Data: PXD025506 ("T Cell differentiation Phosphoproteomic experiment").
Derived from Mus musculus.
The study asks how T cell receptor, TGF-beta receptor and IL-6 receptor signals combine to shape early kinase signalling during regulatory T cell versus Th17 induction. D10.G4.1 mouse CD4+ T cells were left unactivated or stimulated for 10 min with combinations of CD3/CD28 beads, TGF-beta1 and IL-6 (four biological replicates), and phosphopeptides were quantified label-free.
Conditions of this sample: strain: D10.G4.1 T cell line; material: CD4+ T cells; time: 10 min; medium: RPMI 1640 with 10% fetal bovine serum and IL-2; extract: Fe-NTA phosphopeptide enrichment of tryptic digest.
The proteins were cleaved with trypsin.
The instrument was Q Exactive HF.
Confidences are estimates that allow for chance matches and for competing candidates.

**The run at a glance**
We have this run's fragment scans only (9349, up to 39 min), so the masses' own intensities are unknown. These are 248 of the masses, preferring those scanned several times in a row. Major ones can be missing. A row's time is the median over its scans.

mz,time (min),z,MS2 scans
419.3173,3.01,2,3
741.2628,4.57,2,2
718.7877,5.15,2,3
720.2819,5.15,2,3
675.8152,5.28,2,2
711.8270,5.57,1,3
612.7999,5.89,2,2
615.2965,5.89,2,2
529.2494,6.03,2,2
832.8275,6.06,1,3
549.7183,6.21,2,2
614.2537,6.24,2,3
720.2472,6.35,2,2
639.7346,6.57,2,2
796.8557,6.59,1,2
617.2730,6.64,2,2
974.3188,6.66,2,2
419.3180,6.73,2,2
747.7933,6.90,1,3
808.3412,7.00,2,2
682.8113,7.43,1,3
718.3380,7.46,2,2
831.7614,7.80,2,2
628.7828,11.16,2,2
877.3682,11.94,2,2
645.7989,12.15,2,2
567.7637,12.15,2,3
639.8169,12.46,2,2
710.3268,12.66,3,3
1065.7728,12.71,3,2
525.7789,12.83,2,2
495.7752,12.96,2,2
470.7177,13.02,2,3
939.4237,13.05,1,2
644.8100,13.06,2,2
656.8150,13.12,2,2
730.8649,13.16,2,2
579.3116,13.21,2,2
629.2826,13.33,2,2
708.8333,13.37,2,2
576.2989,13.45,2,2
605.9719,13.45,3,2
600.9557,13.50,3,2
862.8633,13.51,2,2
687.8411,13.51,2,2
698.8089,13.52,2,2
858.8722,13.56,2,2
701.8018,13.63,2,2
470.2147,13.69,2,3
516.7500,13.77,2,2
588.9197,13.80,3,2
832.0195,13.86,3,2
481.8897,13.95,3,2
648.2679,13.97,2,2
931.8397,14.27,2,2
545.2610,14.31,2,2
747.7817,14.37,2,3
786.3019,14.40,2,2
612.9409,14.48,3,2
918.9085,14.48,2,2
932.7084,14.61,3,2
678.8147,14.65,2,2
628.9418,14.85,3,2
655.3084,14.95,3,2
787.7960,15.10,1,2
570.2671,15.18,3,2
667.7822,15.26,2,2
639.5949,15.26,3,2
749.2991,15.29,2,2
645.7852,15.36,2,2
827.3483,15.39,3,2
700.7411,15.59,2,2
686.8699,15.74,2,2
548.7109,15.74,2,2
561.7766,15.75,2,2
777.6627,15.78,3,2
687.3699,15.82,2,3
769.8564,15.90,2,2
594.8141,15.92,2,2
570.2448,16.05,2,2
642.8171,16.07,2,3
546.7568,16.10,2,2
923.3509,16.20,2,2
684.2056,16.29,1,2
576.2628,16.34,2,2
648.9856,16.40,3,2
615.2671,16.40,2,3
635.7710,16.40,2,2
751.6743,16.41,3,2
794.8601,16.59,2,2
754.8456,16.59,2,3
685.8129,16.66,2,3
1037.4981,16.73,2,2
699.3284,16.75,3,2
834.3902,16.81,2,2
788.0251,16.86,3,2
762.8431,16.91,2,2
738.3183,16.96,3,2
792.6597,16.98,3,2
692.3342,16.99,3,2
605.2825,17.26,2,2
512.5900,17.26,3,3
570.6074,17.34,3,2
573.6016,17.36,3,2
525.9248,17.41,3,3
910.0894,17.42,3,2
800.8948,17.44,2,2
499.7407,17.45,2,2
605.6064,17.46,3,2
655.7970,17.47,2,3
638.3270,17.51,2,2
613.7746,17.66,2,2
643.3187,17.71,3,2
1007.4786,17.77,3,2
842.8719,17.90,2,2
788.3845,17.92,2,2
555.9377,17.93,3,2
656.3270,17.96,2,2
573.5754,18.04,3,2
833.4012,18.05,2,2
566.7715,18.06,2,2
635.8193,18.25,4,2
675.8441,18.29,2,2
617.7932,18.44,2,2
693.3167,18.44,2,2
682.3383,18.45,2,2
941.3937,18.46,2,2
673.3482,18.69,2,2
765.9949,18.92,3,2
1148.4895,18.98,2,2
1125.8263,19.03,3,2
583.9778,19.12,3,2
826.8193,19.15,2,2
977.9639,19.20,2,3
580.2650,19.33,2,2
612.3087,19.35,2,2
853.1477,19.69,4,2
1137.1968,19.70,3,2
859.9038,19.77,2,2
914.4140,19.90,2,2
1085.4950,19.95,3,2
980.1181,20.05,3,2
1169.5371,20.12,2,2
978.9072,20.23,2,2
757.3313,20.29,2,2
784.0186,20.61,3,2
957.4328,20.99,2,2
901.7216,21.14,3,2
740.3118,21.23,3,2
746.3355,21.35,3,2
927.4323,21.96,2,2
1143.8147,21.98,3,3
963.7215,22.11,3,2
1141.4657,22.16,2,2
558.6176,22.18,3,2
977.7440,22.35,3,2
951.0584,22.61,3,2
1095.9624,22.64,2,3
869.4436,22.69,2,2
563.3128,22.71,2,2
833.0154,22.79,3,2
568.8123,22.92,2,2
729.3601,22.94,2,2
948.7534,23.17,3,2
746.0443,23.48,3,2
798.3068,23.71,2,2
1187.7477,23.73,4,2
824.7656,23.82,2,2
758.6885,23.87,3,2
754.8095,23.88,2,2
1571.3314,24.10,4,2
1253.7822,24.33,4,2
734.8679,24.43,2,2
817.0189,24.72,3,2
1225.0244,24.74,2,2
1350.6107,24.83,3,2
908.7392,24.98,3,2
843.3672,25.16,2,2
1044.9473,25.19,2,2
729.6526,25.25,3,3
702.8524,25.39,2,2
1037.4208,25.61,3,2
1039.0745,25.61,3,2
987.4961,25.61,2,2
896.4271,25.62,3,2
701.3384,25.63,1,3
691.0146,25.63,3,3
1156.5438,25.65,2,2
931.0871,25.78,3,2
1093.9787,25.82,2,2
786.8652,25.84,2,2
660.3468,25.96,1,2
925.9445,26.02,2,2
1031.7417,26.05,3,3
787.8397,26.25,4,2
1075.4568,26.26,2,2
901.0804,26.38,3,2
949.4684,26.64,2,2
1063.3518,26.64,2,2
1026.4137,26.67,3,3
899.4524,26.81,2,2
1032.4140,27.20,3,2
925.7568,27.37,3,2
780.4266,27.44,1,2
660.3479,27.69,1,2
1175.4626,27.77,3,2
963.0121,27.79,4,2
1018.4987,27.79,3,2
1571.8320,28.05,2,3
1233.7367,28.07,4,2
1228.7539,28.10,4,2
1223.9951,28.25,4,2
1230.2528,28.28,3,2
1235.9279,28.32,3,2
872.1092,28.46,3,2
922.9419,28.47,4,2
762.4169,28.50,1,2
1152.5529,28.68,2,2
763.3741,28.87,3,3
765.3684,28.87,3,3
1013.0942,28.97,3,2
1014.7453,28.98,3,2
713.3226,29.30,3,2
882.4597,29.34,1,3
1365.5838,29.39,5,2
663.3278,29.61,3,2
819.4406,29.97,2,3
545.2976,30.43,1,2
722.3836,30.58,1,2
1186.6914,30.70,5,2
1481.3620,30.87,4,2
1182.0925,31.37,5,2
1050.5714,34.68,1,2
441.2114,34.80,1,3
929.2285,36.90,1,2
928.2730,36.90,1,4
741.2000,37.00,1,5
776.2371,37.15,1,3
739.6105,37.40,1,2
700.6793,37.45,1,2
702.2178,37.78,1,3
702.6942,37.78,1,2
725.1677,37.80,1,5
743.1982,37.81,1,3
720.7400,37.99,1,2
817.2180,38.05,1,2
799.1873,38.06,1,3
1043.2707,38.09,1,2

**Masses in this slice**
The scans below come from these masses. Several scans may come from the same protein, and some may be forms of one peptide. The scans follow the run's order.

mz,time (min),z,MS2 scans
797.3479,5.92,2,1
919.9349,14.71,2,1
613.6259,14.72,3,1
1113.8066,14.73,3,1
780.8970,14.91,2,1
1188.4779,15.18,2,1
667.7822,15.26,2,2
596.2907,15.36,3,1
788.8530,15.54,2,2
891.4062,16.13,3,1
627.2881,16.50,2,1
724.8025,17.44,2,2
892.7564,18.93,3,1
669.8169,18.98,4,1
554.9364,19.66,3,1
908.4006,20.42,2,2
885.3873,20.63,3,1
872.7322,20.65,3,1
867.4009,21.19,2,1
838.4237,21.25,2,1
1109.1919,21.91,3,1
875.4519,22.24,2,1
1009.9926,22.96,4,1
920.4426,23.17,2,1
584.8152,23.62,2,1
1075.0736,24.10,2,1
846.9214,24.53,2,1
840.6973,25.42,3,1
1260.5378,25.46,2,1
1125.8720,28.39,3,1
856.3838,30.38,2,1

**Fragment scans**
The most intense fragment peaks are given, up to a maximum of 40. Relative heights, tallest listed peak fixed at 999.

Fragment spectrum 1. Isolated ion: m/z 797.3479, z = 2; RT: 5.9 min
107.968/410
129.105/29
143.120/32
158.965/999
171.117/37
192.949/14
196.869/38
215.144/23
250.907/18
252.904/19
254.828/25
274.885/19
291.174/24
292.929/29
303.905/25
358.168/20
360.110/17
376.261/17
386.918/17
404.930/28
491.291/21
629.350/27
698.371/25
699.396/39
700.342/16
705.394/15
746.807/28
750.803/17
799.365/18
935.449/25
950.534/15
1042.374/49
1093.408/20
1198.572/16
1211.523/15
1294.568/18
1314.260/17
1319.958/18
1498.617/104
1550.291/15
Interpretation: VAEDDEDDDVDTKK (0.60)
Assignments:
143.120,a2
935.449,y8
491.291,y4
376.261,y3

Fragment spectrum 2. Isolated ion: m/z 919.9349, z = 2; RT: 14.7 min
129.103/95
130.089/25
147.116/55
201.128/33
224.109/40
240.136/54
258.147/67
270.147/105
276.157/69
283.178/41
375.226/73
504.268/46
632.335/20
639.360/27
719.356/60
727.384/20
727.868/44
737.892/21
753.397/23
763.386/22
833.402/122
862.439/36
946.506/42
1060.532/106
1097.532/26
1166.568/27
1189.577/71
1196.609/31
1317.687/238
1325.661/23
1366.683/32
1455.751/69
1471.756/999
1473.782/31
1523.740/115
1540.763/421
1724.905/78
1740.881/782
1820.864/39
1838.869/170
Interpretation: SLS(+79.97)PGKENINSQEVEK (0.90); alternatively S(+79.97)LSPGKENINSQEVEK (0.10)
The peaks do not settle the modification site.
Assignments under the best match:
1471.756,y13
1540.763,y14-H3PO4
1317.687,y11
1838.869,prec
833.402,y7
1060.532,y9
270.147,b3-H3PO4
129.103,y1-H2O
375.226,y3
1189.577,y10
276.157,y2
258.147,y2-H2O
719.356,y6
147.116,y1
504.268,y4
727.868,y13-NH3++
283.178,int PGK
201.128,b2
1366.683,b13-H3PO4
130.089,y1-NH3
632.335,y5

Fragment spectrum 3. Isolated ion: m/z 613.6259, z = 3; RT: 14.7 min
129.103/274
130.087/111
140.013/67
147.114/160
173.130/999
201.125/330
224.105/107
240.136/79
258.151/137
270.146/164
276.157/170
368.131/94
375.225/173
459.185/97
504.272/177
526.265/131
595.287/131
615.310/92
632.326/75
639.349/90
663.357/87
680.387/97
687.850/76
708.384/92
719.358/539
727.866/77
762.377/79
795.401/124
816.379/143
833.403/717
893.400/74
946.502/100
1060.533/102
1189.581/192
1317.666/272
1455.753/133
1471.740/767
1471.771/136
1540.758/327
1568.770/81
The same neutral mass as scan 2, at another charge and at about the same time. The peaks in common include scan 2's y4, y5, y6, y7, y9, y10, y11 and y13.
Interpretation: SLS(+79.97)PGKENINSQEVEK (0.98)
Assignments:
173.130,a2
1471.740,y13
833.403,y7
719.358,y6
201.125,b2
1540.758,y14-H3PO4
129.103,y1-H2O
1317.666,y11
1189.581,y10
504.272,y4
375.225,y3
276.157,y2
270.146,b3-H3PO4
147.114,y1
816.379,y7-NH3
526.265,int PGKEN
595.287,y10++
795.401,b8-H3PO4
130.087,y1-NH3
1060.533,y9
946.502,y8
459.185,int NSQE
615.310,y5-NH3
639.349,int PGKENI
727.866,y13-NH3++
687.850,y12++
632.326,y5

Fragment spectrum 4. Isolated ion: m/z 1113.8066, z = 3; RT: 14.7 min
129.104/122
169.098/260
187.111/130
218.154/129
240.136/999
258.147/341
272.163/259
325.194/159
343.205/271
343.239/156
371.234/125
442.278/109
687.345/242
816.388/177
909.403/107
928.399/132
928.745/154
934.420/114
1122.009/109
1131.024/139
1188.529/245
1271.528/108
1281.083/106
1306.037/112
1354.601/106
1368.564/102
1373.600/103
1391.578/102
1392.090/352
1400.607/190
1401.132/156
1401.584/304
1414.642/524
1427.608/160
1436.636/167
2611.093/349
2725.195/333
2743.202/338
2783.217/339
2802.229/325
Interpretation: VSALAGPS(+79.97)SDDENEEESKPEKEDEPQEDAK (0.40); alternatively VSALAGPSS(+79.97)DDENEEESKPEKEDEPQEDAK (0.35); alternatively VSALAGPSSDDENEEES(+79.97)KPEKEDEPQEDAK (0.15)
The peaks do not settle the modification site.
Assignments under the best match:
240.136,b3-H2O
1414.642,y12
258.147,b3
2743.202,y24-H3PO4
343.205,int SALA
169.098,b2-H2O
272.163,int SAL
1188.529,y10
687.345,y6
1400.607,y25-H3PO4++
816.388,y7
343.239,a4
187.111,b2
218.154,y2
371.234,b4
129.104,y1-H2O
442.278,b5
1122.009,y19-NH3++
1354.601,b14-H3PO4

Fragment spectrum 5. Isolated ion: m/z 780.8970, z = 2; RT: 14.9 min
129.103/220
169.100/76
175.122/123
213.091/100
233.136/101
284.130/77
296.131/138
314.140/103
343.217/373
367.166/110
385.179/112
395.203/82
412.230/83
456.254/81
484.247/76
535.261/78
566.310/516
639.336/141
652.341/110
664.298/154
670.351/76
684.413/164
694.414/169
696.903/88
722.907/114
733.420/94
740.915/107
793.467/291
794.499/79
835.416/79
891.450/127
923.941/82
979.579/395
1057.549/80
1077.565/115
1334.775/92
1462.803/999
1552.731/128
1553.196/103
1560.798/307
Interpretation: APDTVSVVKPGS(+79.97)PAR (0.99)
Assignments:
566.310,y6-H3PO4
979.579,y10-H3PO4
343.217,y3
1560.798,prec
694.414,y7-H3PO4
664.298,y6
639.336,y12++
296.131,int PDT-H2O
891.450,y8
175.122,y1
1077.565,y10
385.179,b4
367.166,b4-H2O
652.341,b7-H2O
314.140,int PDT
412.230,y4-H3PO4
456.254,a5
284.130,b3
169.100,b2
670.351,b7
484.247,b5

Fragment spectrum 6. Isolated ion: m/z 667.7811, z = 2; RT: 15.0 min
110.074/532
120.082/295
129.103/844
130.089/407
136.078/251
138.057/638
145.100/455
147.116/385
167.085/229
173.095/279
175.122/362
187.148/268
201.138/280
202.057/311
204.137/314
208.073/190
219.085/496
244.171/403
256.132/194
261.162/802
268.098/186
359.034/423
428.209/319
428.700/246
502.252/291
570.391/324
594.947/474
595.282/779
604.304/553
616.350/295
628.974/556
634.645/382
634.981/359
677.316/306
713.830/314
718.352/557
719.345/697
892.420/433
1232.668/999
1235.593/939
Interpretation: not identified

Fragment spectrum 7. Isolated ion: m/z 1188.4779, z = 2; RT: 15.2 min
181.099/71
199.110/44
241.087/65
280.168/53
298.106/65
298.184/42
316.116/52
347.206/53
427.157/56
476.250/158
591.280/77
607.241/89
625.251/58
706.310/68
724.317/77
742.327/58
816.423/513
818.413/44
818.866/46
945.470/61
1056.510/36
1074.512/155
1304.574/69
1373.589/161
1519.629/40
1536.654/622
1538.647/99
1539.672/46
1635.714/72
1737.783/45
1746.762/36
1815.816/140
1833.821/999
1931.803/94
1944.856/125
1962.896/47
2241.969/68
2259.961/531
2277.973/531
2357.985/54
Interpretation: EGEEPTVYS(+79.97)DDEEPKDETAR (0.99)
Assignments:
1833.821,y16-H3PO4
1536.654,y13-H3PO4
816.423,y7
1373.589,y12-H3PO4
476.250,y4
1074.512,y9
1931.803,y16
724.317,b7-H2O
591.280,y5
1635.714,y14-H3PO4
181.099,int PT-H2O
1304.574,y11
298.106,b3-H2O
945.470,y8
742.327,b7
625.251,b6-H2O
347.206,y3
316.116,b3
199.110,int PT
1056.510,y9-H2O

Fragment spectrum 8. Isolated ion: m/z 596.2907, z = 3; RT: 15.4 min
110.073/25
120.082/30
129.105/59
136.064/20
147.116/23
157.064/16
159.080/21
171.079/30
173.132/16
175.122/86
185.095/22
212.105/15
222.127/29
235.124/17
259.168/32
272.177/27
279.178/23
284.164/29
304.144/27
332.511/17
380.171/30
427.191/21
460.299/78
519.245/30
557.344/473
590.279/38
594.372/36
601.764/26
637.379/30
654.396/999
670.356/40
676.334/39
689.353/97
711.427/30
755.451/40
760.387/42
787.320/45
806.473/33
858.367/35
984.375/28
Interpretation: AGS(+79.97)PHSAVASSTPPSVVR (0.60); alternatively AGSPHS(+79.97)AVASSTPPSVVR (0.25)
The peaks do not settle the modification site.
Assignments under the best match:
654.396,y6
557.344,y5
689.353,y14-NH3++
175.122,y1
460.299,y4
787.320,b8
760.387,b9-H3PO4
755.451,y7
590.279,prec-H2O+++
858.367,b9
637.379,y6-NH3
519.245,b6-H3PO4
284.164,int PSV
110.073,imm(H)
279.178,y5++
185.095,int PS
159.080,int SA
235.124,int PH

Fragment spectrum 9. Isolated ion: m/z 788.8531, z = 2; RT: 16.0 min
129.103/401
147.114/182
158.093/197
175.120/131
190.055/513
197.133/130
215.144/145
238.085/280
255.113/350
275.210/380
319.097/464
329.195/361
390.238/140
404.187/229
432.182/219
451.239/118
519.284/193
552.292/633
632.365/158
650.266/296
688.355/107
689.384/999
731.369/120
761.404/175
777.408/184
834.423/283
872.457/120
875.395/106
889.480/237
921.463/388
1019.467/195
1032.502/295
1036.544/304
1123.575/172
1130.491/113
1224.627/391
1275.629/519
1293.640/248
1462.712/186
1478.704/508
Interpretation: NAS(+79.97)TSFQELEDKK (0.95)
Assignments:
129.103,y1-H2O
1224.627,y10
275.210,y2
255.113,b3-H3PO4
1036.544,y8
1293.640,y11-H3PO4
889.480,y7
158.093,a2
519.284,y4
147.114,y1
761.404,y6
1123.575,y9
632.365,y5
390.238,y3

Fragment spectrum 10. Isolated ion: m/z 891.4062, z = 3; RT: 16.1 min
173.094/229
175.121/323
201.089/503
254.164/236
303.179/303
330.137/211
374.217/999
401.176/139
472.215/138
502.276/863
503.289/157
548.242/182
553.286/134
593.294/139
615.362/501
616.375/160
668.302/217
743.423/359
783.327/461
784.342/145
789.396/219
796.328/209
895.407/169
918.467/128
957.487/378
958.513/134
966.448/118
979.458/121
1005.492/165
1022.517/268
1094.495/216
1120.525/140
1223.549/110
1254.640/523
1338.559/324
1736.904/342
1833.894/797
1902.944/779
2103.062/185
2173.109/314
Interpretation: AEEAAEAPS(+79.97)PAGEKPAEPAPVSEETK (0.90)
Assignments:
1902.944,y19-H3PO4
1254.640,y12
201.089,b2
957.487,y9
1736.904,y17
173.094,a2
789.396,y7
330.137,b3
2103.062,y21-H3PO4
401.176,b4
593.294,y5
472.215,b5

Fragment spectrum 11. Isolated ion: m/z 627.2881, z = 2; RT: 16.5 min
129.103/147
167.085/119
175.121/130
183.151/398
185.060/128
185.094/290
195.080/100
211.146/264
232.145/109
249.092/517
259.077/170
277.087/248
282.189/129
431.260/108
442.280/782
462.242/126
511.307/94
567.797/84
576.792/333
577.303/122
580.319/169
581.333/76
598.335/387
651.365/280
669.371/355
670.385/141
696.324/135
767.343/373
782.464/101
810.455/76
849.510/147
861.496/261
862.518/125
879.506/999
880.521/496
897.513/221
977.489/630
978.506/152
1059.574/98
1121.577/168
Interpretation: M(+15.99)EPLASS(+79.97)PLGR (0.98)
Assignments:
879.506,y9-H3PO4
442.280,y4
977.489,y9
249.092,a2
183.151,int PL-CO
598.335,y6-H3PO4
767.343,y7
669.371,y7-H3PO4
211.146,int PL
277.087,b2
259.077,b2-H2O
175.121,y1
782.464,y8-H3PO4
511.307,y5-H3PO4

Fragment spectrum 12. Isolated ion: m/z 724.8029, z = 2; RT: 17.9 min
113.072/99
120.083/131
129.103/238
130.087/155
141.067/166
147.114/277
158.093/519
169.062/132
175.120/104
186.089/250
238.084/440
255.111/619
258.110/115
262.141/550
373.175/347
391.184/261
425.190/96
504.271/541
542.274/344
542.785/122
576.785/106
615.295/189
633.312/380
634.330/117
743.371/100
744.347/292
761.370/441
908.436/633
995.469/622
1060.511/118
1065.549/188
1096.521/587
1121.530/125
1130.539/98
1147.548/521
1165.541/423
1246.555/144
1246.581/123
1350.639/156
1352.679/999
Compared with scan 9, this peptide measures about 128.10 Da lighter. The peaks in common include scan 9's y1. Shifted by that mass: that scan's y3 to 262.141 (y2 here), y4 to 391.184 (y3 here), y5 to 504.271 (y4 here), y6 to 633.312 (y5 here), y7 to 761.370 (y6 here).
Interpretation: NAS(+79.97)TSFQELEDK (0.99)
Assignments:
908.436,y7
995.469,y8
255.111,b3-H3PO4
1096.521,y9
262.141,y2
504.271,y4
158.093,a2
761.370,y6
1165.541,y10-H3PO4
633.312,y5
373.175,y3-H2O
744.347,y6-NH3
147.114,y1
391.184,y3
186.089,b2
129.103,y1-H2O
615.295,y5-H2O
130.087,y1-NH3
169.062,b2-NH3
120.083,imm(F)
258.110,int QE
743.371,y6-H2O

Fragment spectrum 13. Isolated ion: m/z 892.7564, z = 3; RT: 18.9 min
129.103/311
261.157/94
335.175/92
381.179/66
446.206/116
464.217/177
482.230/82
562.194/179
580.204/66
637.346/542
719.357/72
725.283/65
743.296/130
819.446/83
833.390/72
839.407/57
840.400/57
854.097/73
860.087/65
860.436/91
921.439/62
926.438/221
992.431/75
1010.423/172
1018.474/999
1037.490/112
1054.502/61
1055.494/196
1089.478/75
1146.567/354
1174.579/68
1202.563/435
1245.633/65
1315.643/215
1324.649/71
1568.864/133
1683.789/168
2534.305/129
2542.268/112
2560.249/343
Interpretation: TSSDHTNPTS(+79.97)PLLVKPSDLSEENK (0.90)
Assignments:
1018.474,y9
1146.567,y10
129.103,y1-H2O
1010.423,b10-H3PO4
1568.864,y14
743.296,b7
261.157,y2
819.446,y15-H3PO4++
719.357,y6
860.087,prec-H3PO4+++
725.283,b7-H2O
1245.633,y11

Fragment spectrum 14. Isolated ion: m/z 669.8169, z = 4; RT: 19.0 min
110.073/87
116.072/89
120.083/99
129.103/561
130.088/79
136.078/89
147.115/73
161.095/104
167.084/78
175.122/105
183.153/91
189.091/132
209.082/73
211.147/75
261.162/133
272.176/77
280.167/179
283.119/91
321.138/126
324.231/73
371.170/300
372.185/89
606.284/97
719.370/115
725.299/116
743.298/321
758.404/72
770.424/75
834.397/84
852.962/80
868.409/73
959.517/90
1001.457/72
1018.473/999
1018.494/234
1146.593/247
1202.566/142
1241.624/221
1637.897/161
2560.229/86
Same neutral mass as scan 13, in a different charge state and at about the same time. Recurring here: that scan's b7, y2, y6, y9 and y10.
Interpretation: TSSDHTNPTS(+79.97)PLLVKPSDLSEENK (0.85)
Assignments:
1018.473,y9
129.103,y1-H2O
743.298,b7
1146.593,y10
1637.897,y15-H3PO4
261.162,y2
189.091,b2
725.299,b7-H2O
719.370,y6
161.095,a2
606.284,y5
110.073,imm(H)
834.397,y7
130.088,y1-NH3
147.115,y1
324.231,int PLL
1001.457,y9-NH3

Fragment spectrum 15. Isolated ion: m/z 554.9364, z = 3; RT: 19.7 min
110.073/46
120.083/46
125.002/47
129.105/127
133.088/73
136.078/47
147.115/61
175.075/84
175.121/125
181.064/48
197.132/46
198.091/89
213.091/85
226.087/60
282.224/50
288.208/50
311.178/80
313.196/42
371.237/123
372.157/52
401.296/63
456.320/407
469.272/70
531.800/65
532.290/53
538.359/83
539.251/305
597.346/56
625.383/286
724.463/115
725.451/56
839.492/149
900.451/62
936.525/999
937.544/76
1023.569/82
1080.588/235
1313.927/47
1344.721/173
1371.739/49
Interpretation: SSS(+79.97)QLGSPDVSHLIR (0.70); alternatively S(+79.97)SSQLGSPDVSHLIR (0.15); alternatively SS(+79.97)SQLGSPDVSHLIR (0.15)
The peaks do not settle the modification site.
Assignments under the best match:
625.383,y5
1080.588,y10
175.121,y1
175.075,b2
1023.569,y9
401.296,y3
597.346,y11++
532.290,y10-NH3++
372.157,b4-H3PO4
288.208,y2
110.073,imm(H)
313.196,y5++

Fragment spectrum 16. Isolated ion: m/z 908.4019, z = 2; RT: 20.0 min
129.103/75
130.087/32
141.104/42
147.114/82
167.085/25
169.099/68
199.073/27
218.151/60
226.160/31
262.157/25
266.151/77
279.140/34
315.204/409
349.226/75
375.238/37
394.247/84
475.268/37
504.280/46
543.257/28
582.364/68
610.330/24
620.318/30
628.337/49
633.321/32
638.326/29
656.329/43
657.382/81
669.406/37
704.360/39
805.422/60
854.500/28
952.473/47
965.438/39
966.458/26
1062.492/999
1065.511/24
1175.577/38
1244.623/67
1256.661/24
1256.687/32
Interpretation: LGSSES(+79.97)LPC(+57.02)TAEELSR (0.55); alternatively LGSS(+79.97)ESLPC(+57.02)TAEELSR (0.25); alternatively LGS(+79.97)SESLPC(+57.02)TAEELSR (0.10)
The peaks do not settle the modification site.
Assignments under the best match:
1062.492,y9
504.280,y4
656.329,b7-H3PO4
965.438,y8
704.360,y6
1175.577,y10
375.238,y3
633.321,y5

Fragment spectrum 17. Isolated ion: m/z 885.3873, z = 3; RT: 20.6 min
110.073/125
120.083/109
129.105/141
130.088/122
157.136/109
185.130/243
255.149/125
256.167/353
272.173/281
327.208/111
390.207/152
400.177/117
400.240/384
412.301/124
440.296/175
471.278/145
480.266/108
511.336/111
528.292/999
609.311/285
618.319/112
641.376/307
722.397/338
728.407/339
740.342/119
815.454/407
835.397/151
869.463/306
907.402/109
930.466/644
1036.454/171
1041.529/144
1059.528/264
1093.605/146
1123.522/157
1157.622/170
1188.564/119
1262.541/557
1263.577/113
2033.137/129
Interpretation: ALSHAELFGDES(+79.97)EEEDSSLGAGAPR (0.90)
Assignments:
528.292,y6
930.466,y10
815.454,y9
400.240,y4
728.407,y8
722.397,b7
641.376,y7
869.463,b8
609.311,b6
272.173,y2
1059.528,y11
185.130,b2
390.207,int ELF
471.278,y5
1041.529,b10
110.073,imm(H)
255.149,y2-NH3
1188.564,y12
157.136,a2
120.083,imm(F)
480.266,b5

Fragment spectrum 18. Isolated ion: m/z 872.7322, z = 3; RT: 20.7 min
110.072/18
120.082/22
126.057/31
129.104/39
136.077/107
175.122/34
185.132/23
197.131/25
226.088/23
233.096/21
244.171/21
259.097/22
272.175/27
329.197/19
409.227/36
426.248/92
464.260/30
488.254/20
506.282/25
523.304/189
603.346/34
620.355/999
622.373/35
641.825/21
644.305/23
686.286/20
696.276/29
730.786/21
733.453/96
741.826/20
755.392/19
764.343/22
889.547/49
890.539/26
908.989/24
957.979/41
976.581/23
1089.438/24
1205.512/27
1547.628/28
Interpretation: LAASYSSDSENQGS(+79.97)YSGVIPPPPGR (0.25); alternatively LAAS(+79.97)YSSDSENQGSYSGVIPPPPGR (0.15); alternatively LAASYSSDS(+79.97)ENQGSYSGVIPPPPGR (0.10); alternatively LAASYSS(+79.97)DSENQGSYSGVIPPPPGR (0.10)
The peaks do not settle the modification site.
Assignments under the best match:
620.355,y6
523.304,y5
136.077,imm(Y)
733.453,y7
426.248,y4
889.547,y9
409.227,y4-NH3
175.122,y1
506.282,y5-NH3
185.132,b2
976.581,y10
488.254,b5-H2O
329.197,y3

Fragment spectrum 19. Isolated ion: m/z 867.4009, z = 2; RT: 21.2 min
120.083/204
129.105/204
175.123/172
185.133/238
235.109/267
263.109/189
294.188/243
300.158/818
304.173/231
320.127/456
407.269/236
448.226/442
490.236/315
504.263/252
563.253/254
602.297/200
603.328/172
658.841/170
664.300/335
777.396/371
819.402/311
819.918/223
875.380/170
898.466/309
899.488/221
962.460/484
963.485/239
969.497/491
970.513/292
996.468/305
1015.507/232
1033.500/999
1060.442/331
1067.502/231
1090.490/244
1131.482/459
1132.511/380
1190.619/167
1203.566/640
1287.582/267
Interpretation: LADFGVAGQLTDT(+79.97)M(+15.99)AK (0.95)
Assignments:
1033.500,y10-H3PO4
300.158,b3
962.460,y9-H3PO4
1131.482,y10
320.127,int DFG
448.226,y4-H3PO4
777.396,y7-H3PO4
664.300,y6-H3PO4
1060.442,y9
1287.582,y12
563.253,y5-H3PO4
120.083,imm(F)

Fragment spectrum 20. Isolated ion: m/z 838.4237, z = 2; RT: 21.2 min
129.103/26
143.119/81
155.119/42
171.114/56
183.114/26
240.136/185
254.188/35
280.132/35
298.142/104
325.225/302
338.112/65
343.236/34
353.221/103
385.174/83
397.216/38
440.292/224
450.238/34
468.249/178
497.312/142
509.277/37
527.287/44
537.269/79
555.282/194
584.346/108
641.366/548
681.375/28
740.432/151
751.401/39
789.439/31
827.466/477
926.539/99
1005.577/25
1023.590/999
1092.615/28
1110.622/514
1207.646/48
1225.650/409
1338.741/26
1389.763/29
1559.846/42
Interpretation: AVS(+79.97)LDSPVSVGSGPPVK (0.99)
Assignments:
1023.590,y11
641.366,y7
1110.622,y12
827.466,y9
1225.650,y13
325.225,y3-H2O
440.292,y4
555.282,b6-H3PO4
240.136,b3-H3PO4
468.249,b5-H3PO4
740.432,y8
497.312,y5
584.346,y6
353.221,b4-H3PO4
926.539,y10
143.119,a2
338.112,b3
171.114,b2
1207.646,y13-H2O
527.287,int PVSVGS
751.401,b8-H3PO4
343.236,y3
789.439,prec-H3PO4++
1092.615,y12-H2O
1338.741,y14
129.103,y1-H2O
1005.577,y11-H2O

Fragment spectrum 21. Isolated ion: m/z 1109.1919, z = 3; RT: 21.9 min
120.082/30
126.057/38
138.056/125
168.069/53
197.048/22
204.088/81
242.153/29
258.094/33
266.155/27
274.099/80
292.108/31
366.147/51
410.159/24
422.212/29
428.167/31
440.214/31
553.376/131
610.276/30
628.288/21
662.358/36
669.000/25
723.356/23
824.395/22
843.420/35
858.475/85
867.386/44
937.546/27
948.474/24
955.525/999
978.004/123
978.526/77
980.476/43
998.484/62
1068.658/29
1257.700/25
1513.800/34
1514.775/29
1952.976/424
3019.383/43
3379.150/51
Interpretation: IS(+79.97)PC(+57.02)STLTSSTASPPASSPC(+57.02)STLPPVSTNAAAK (0.20); alternatively ISPC(+57.02)STLTSSTAS(+79.97)PPASSPC(+57.02)STLPPVSTNAAAK (0.05); alternatively ISPC(+57.02)S(+79.97)TLTSSTASPPASSPC(+57.02)STLPPVSTNAAAK (0.05); alternatively ISPC(+57.02)STLTS(+79.97)STASPPASSPC(+57.02)STLPPVSTNAAAK (0.05)
The peaks do not settle the modification site.
Assignments under the best match:
955.525,y10
1952.976,y20
858.475,y9
3019.383,b30-H2O
662.358,y7
440.214,int PPASS
628.288,b6-H3PO4

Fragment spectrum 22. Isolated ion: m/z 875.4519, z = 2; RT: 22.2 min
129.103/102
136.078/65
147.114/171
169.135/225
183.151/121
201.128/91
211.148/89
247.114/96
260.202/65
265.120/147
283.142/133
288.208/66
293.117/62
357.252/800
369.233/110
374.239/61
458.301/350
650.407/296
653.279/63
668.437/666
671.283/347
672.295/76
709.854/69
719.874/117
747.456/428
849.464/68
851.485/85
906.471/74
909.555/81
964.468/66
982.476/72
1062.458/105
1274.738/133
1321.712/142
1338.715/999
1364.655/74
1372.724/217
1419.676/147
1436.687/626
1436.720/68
Interpretation: ISLPGQM(+15.99)TGT(+79.97)PITPLK (0.90); alternatively ISLPGQM(+15.99)T(+79.97)GTPITPLK (0.05)
The peaks do not settle the modification site.
Assignments under the best match:
1338.715,y13-H3PO4
357.252,y3
668.437,y6
1436.687,y13
458.301,y4
147.114,y1
1419.676,y13-NH3
283.142,int PGQ
129.103,y1-H2O
201.128,b2
909.555,y9-H3PO4
906.471,y8
709.854,y13-H2O++
849.464,y7
260.202,y2

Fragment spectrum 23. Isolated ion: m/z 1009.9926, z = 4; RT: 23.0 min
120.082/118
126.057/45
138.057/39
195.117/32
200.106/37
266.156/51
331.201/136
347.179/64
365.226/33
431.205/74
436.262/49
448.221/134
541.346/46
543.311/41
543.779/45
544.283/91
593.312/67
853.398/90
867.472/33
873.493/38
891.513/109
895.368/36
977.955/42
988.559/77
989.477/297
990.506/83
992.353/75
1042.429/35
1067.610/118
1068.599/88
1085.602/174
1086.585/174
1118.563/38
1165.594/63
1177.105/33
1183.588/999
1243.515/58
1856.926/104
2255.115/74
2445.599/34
Interpretation: QAFTPSSTM(+15.99)M(+15.99)EVFLQEKPPAVATSTAAPPPPSS(+79.97)PLPSK (0.45); alternatively QAFTPSSTM(+15.99)M(+15.99)EVFLQEKPPAVATSTAAPPPPS(+79.97)SPLPSK (0.10)
The peaks do not settle the modification site.
Assignments under the best match:
1183.588,y11
989.477,y9
1085.602,y11-H3PO4
331.201,y3
448.221,b4
120.082,imm(F)
891.513,y9-H3PO4
988.559,y10-H3PO4
431.205,b4-NH3
347.179,b3
1165.594,y11-H2O
1243.515,b11
436.262,int PPAVA
541.346,y5
543.779,y10++
543.311,y11-H3PO4++
200.106,b2
195.117,int PP

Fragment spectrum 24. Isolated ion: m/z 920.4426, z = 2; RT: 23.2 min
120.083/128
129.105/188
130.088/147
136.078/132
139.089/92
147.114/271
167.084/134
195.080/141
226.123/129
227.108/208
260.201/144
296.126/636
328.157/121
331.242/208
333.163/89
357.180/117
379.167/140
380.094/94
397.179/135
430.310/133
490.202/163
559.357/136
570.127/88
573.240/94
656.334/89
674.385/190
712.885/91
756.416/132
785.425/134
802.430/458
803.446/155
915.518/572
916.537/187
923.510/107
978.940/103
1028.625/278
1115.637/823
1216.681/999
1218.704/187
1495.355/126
Interpretation: ETS(+79.97)PETSLIQDEVALK (0.95)
Assignments:
1216.681,y11
1115.637,y10
915.518,y8
802.430,y7
147.114,y1
130.088,y1-NH3
260.201,y2
397.179,b4-H3PO4
430.310,y4
756.416,y14-H3PO4++
357.180,int IQD
712.885,y13-H2O++

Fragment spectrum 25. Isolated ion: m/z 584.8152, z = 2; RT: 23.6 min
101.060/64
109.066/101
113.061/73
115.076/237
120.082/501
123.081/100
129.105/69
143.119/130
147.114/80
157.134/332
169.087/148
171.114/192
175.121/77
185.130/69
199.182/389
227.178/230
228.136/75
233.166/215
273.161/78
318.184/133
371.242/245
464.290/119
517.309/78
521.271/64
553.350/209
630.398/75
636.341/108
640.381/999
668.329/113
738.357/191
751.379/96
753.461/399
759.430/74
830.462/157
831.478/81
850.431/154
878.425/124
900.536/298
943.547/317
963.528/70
Interpretation: VAFISLS(+79.97)PVR (0.98)
Assignments:
640.381,y6-H3PO4
120.082,imm(F)
753.461,y7-H3PO4
900.536,y8-H3PO4
371.242,y3
553.350,y5-H3PO4
171.114,b2
738.357,y6
318.184,b3
143.119,a2
175.121,y1

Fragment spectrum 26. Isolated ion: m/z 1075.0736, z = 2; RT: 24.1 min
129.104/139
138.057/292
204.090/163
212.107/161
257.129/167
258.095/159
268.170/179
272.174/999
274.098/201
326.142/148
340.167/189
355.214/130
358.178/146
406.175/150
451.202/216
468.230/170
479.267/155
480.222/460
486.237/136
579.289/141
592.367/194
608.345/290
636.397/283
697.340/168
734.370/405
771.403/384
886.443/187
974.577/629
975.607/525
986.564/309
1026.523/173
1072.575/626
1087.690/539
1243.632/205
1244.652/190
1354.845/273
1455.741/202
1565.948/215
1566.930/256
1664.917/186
Interpretation: AGQTQPNPGILPIQPALT(+79.97)PR (0.90)
Assignments:
272.174,y2
1072.575,y9
1087.690,y10-H3PO4
734.370,y6
636.397,y6-H3PO4
1354.845,y13-H3PO4
1565.948,y15-H3PO4
340.167,b4-H2O
268.170,int PGI
468.230,b5-H2O
697.340,b7
257.129,b3
479.267,int PNPGI
358.178,b4
486.237,b5
355.214,y3-H3PO4

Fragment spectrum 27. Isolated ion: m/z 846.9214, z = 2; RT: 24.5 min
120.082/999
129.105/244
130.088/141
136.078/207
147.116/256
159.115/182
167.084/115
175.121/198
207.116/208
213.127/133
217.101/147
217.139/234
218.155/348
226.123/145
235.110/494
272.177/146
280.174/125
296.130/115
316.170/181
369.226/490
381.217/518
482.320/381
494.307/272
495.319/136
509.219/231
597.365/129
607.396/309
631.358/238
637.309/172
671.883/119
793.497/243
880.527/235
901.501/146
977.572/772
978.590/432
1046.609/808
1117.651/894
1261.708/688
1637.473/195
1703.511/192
Interpretation: FSVGSAS(+79.97)PSSVLLYAK (0.90)
Assignments:
120.082,imm(F)
1117.651,y11-H3PO4
1046.609,y10-H3PO4
977.572,y9
1261.708,y13-H3PO4
381.217,y3
235.110,b2
218.155,y2
607.396,y5
494.307,y4
147.116,y1
129.105,y1-H2O
793.497,y7
631.358,y13-H3PO4++
880.527,y8
207.116,a2
136.078,imm(Y)
316.170,b3-H2O
217.101,b2-H2O
130.088,y1-NH3
597.365,int PSSVLL

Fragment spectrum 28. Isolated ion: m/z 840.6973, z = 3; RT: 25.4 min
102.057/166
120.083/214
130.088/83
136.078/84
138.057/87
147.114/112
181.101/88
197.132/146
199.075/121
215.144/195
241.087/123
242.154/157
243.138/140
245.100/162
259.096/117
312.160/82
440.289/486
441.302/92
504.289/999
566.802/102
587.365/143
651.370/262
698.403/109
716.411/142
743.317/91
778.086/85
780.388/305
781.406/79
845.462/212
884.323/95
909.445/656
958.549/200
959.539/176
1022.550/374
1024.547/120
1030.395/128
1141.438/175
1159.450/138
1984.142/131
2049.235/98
Interpretation: ELSEES(+79.97)EDEELQLEEFPM(+15.99)LK (0.50); alternatively ELS(+79.97)EESEDEELQLEEFPM(+15.99)LK (0.40)
The peaks do not settle the modification site.
Assignments under the best match:
504.289,y4
909.445,y7
440.289,y4-CH4SO
1022.550,y8
780.388,y6
651.370,y5
120.083,imm(F)
215.144,a2
102.057,a1
243.138,b2
1159.450,b10-H3PO4
1030.395,b9-H3PO4
259.096,int EE
147.114,y1
566.802,y9-H2O++
130.088,y1-NH3
312.160,b3-H2O

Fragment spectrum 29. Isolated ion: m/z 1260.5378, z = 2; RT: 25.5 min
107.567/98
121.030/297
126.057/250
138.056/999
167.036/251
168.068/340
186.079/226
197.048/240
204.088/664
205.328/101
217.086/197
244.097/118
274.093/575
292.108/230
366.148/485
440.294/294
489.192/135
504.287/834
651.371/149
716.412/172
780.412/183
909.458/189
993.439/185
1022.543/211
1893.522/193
Interpretation: ELSEES(+79.97)EDEELQLEEFPM(+15.99)LK (0.35); alternatively ELS(+79.97)EESEDEELQLEEFPM(+15.99)LK (0.25)
The peaks do not settle the modification site.
Assignments under the best match:
504.287,y4
1022.543,y8
780.412,y6

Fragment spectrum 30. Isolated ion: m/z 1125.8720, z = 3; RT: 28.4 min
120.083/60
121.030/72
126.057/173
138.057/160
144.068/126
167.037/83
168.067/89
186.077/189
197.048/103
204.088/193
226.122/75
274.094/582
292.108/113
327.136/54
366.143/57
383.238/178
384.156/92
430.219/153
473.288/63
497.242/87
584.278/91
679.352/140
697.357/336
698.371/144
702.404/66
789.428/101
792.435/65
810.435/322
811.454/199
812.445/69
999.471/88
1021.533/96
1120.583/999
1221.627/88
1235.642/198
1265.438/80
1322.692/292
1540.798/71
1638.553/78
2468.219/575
Interpretation: LGGS(+79.97)AESLIPGFQPTQGDAFTTPSFSAGTGLQR (0.55); alternatively LGGSAES(+79.97)LIPGFQPTQGDAFTTPSFSAGTGLQR (0.35)
The peaks do not settle the modification site.
Assignments under the best match:
1120.583,y11
2468.219,y24
697.357,b8-H3PO4
810.435,b9-H3PO4
1322.692,y13
789.428,y8
584.278,b7-H3PO4
1221.627,y12
497.242,b6-H3PO4
226.122,int QP
1540.798,y15
702.404,y7
473.288,y4
120.083,imm(F)

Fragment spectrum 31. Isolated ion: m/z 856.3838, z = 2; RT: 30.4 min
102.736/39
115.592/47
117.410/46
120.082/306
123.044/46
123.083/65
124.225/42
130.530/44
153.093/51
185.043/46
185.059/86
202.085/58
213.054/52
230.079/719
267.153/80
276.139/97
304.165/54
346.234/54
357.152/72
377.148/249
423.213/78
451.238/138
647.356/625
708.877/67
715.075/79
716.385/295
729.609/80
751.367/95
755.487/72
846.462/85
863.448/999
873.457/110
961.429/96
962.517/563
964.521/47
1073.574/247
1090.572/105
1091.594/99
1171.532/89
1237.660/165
Interpretation: DNFFQVFS(+79.97)PVFER (0.99)
Assignments:
863.448,y7-H3PO4
230.079,b2
647.356,y5
962.517,y8-H3PO4
120.082,imm(F)
716.385,y6-H3PO4
377.148,b3
1237.660,y10-H3PO4
451.238,y3
1090.572,y9-H3PO4
276.139,int FQ
961.429,y7
1171.532,y9-NH3
202.085,a2
304.165,y2
213.054,b2-NH3

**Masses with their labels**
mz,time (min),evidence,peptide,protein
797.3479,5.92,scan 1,VAEDDEDDDVDTKK (uncertain),"Ptma, if the peptide is right"
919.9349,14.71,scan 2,SLS(+79.97)PGKENINSQEVEK (site uncertain),Pnn
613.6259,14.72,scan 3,SLS(+79.97)PGKENINSQEVEK,Pnn
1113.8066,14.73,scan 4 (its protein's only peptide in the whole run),VSALAGPS(+79.97)SDDENEEESKPEKEDEPQEDAK (site uncertain),Hectd1 (rests on one peptide)
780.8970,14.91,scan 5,APDTVSVVKPGS(+79.97)PAR,Rexo1
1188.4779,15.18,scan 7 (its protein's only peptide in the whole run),EGEEPTVYS(+79.97)DDEEPKDETAR,Pgrmc1 (rests on one peptide)
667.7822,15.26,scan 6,unlabelled,-
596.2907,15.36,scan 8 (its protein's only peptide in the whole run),AGS(+79.97)PHSAVASSTPPSVVR (site uncertain),Polm (rests on one peptide)
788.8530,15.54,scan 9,NAS(+79.97)TSFQELEDKK,Dnajc2
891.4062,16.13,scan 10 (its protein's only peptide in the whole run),AEEAAEAPS(+79.97)PAGEKPAEPAPVSEETK,Spen (rests on one peptide)
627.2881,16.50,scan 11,M(+15.99)EPLASS(+79.97)PLGR,Ncoa3
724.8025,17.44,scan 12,NAS(+79.97)TSFQELEDK,Dnajc2
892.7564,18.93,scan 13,TSSDHTNPTS(+79.97)PLLVKPSDLSEENK,Reps1
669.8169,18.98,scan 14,TSSDHTNPTS(+79.97)PLLVKPSDLSEENK,Reps1
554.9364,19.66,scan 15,SSS(+79.97)QLGSPDVSHLIR (site uncertain),Tanc2
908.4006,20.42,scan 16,LGSSES(+79.97)LPC(+57.02)TAEELSR (site uncertain),Prkd2
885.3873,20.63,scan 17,ALSHAELFGDES(+79.97)EEEDSSLGAGAPR,Rexo1
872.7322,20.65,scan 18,LAASYSSDSENQGS(+79.97)YSGVIPPPPGR (only a guess),"Reps1, if the peptide is right"
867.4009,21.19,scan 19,LADFGVAGQLTDT(+79.97)M(+15.99)AK,Stk3 (or a close relative)
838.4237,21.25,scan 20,AVS(+79.97)LDSPVSVGSGPPVK,Ncoa3
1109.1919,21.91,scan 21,IS(+79.97)PC(+57.02)STLTSSTASPPASSPC(+57.02)STLPPVSTNAAAK (only a guess),"Tanc2, if the peptide is right"
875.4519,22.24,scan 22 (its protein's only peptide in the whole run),ISLPGQM(+15.99)TGT(+79.97)PITPLK (site uncertain),Gorasp2 (rests on one peptide)
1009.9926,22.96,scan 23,QAFTPSSTM(+15.99)M(+15.99)EVFLQEKPPAVATSTAAPPPPSS(+79.97)PLPSK (only a guess),"Ubap2l, if the peptide is right"
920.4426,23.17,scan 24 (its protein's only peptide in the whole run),ETS(+79.97)PETSLIQDEVALK,Map2 (rests on one peptide)
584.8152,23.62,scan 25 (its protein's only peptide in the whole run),VAFISLS(+79.97)PVR,Ubn2 (rests on one peptide)
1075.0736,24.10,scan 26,AGQTQPNPGILPIQPALT(+79.97)PR,Aak1
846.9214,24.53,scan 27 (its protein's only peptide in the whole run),FSVGSAS(+79.97)PSSVLLYAK,Gnpat (rests on one peptide)
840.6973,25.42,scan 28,ELSEES(+79.97)EDEELQLEEFPM(+15.99)LK (site uncertain),Dnajc2
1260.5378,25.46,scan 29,ELSEES(+79.97)EDEELQLEEFPM(+15.99)LK (only a guess),"Dnajc2, if the peptide is right"
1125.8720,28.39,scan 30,LGGS(+79.97)AESLIPGFQPTQGDAFTTPSFSAGTGLQR (site uncertain),a variant or close relative of Aak1
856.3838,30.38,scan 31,DNFFQVFS(+79.97)PVFER,Dnajc2

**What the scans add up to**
- Scans 5 and 17: 2 peptides of RNA exonuclease 1 homolog (Rexo1, Q7TT28). These scans cover residues 342-356 and 503-527 of its 1213 residues.
- Scans 9, 12, 28 and 31: 4 peptides of DnaJ homolog subfamily C member 2 (Dnajc2, P54103). These scans cover residues 45-77 and 176-188 of its 621 residues. Scan 29 may belong here too.
- Scans 11 and 20: 2 peptides of Nuclear receptor coactivator 3 (Ncoa3, O09000). These scans cover residues 845-861 and 919-929 of its 1398 residues.
- Scans 26 and 30: 2 peptides of AP2-associated protein kinase 1 (Aak1, Q3UHJ0) or of its close relatives.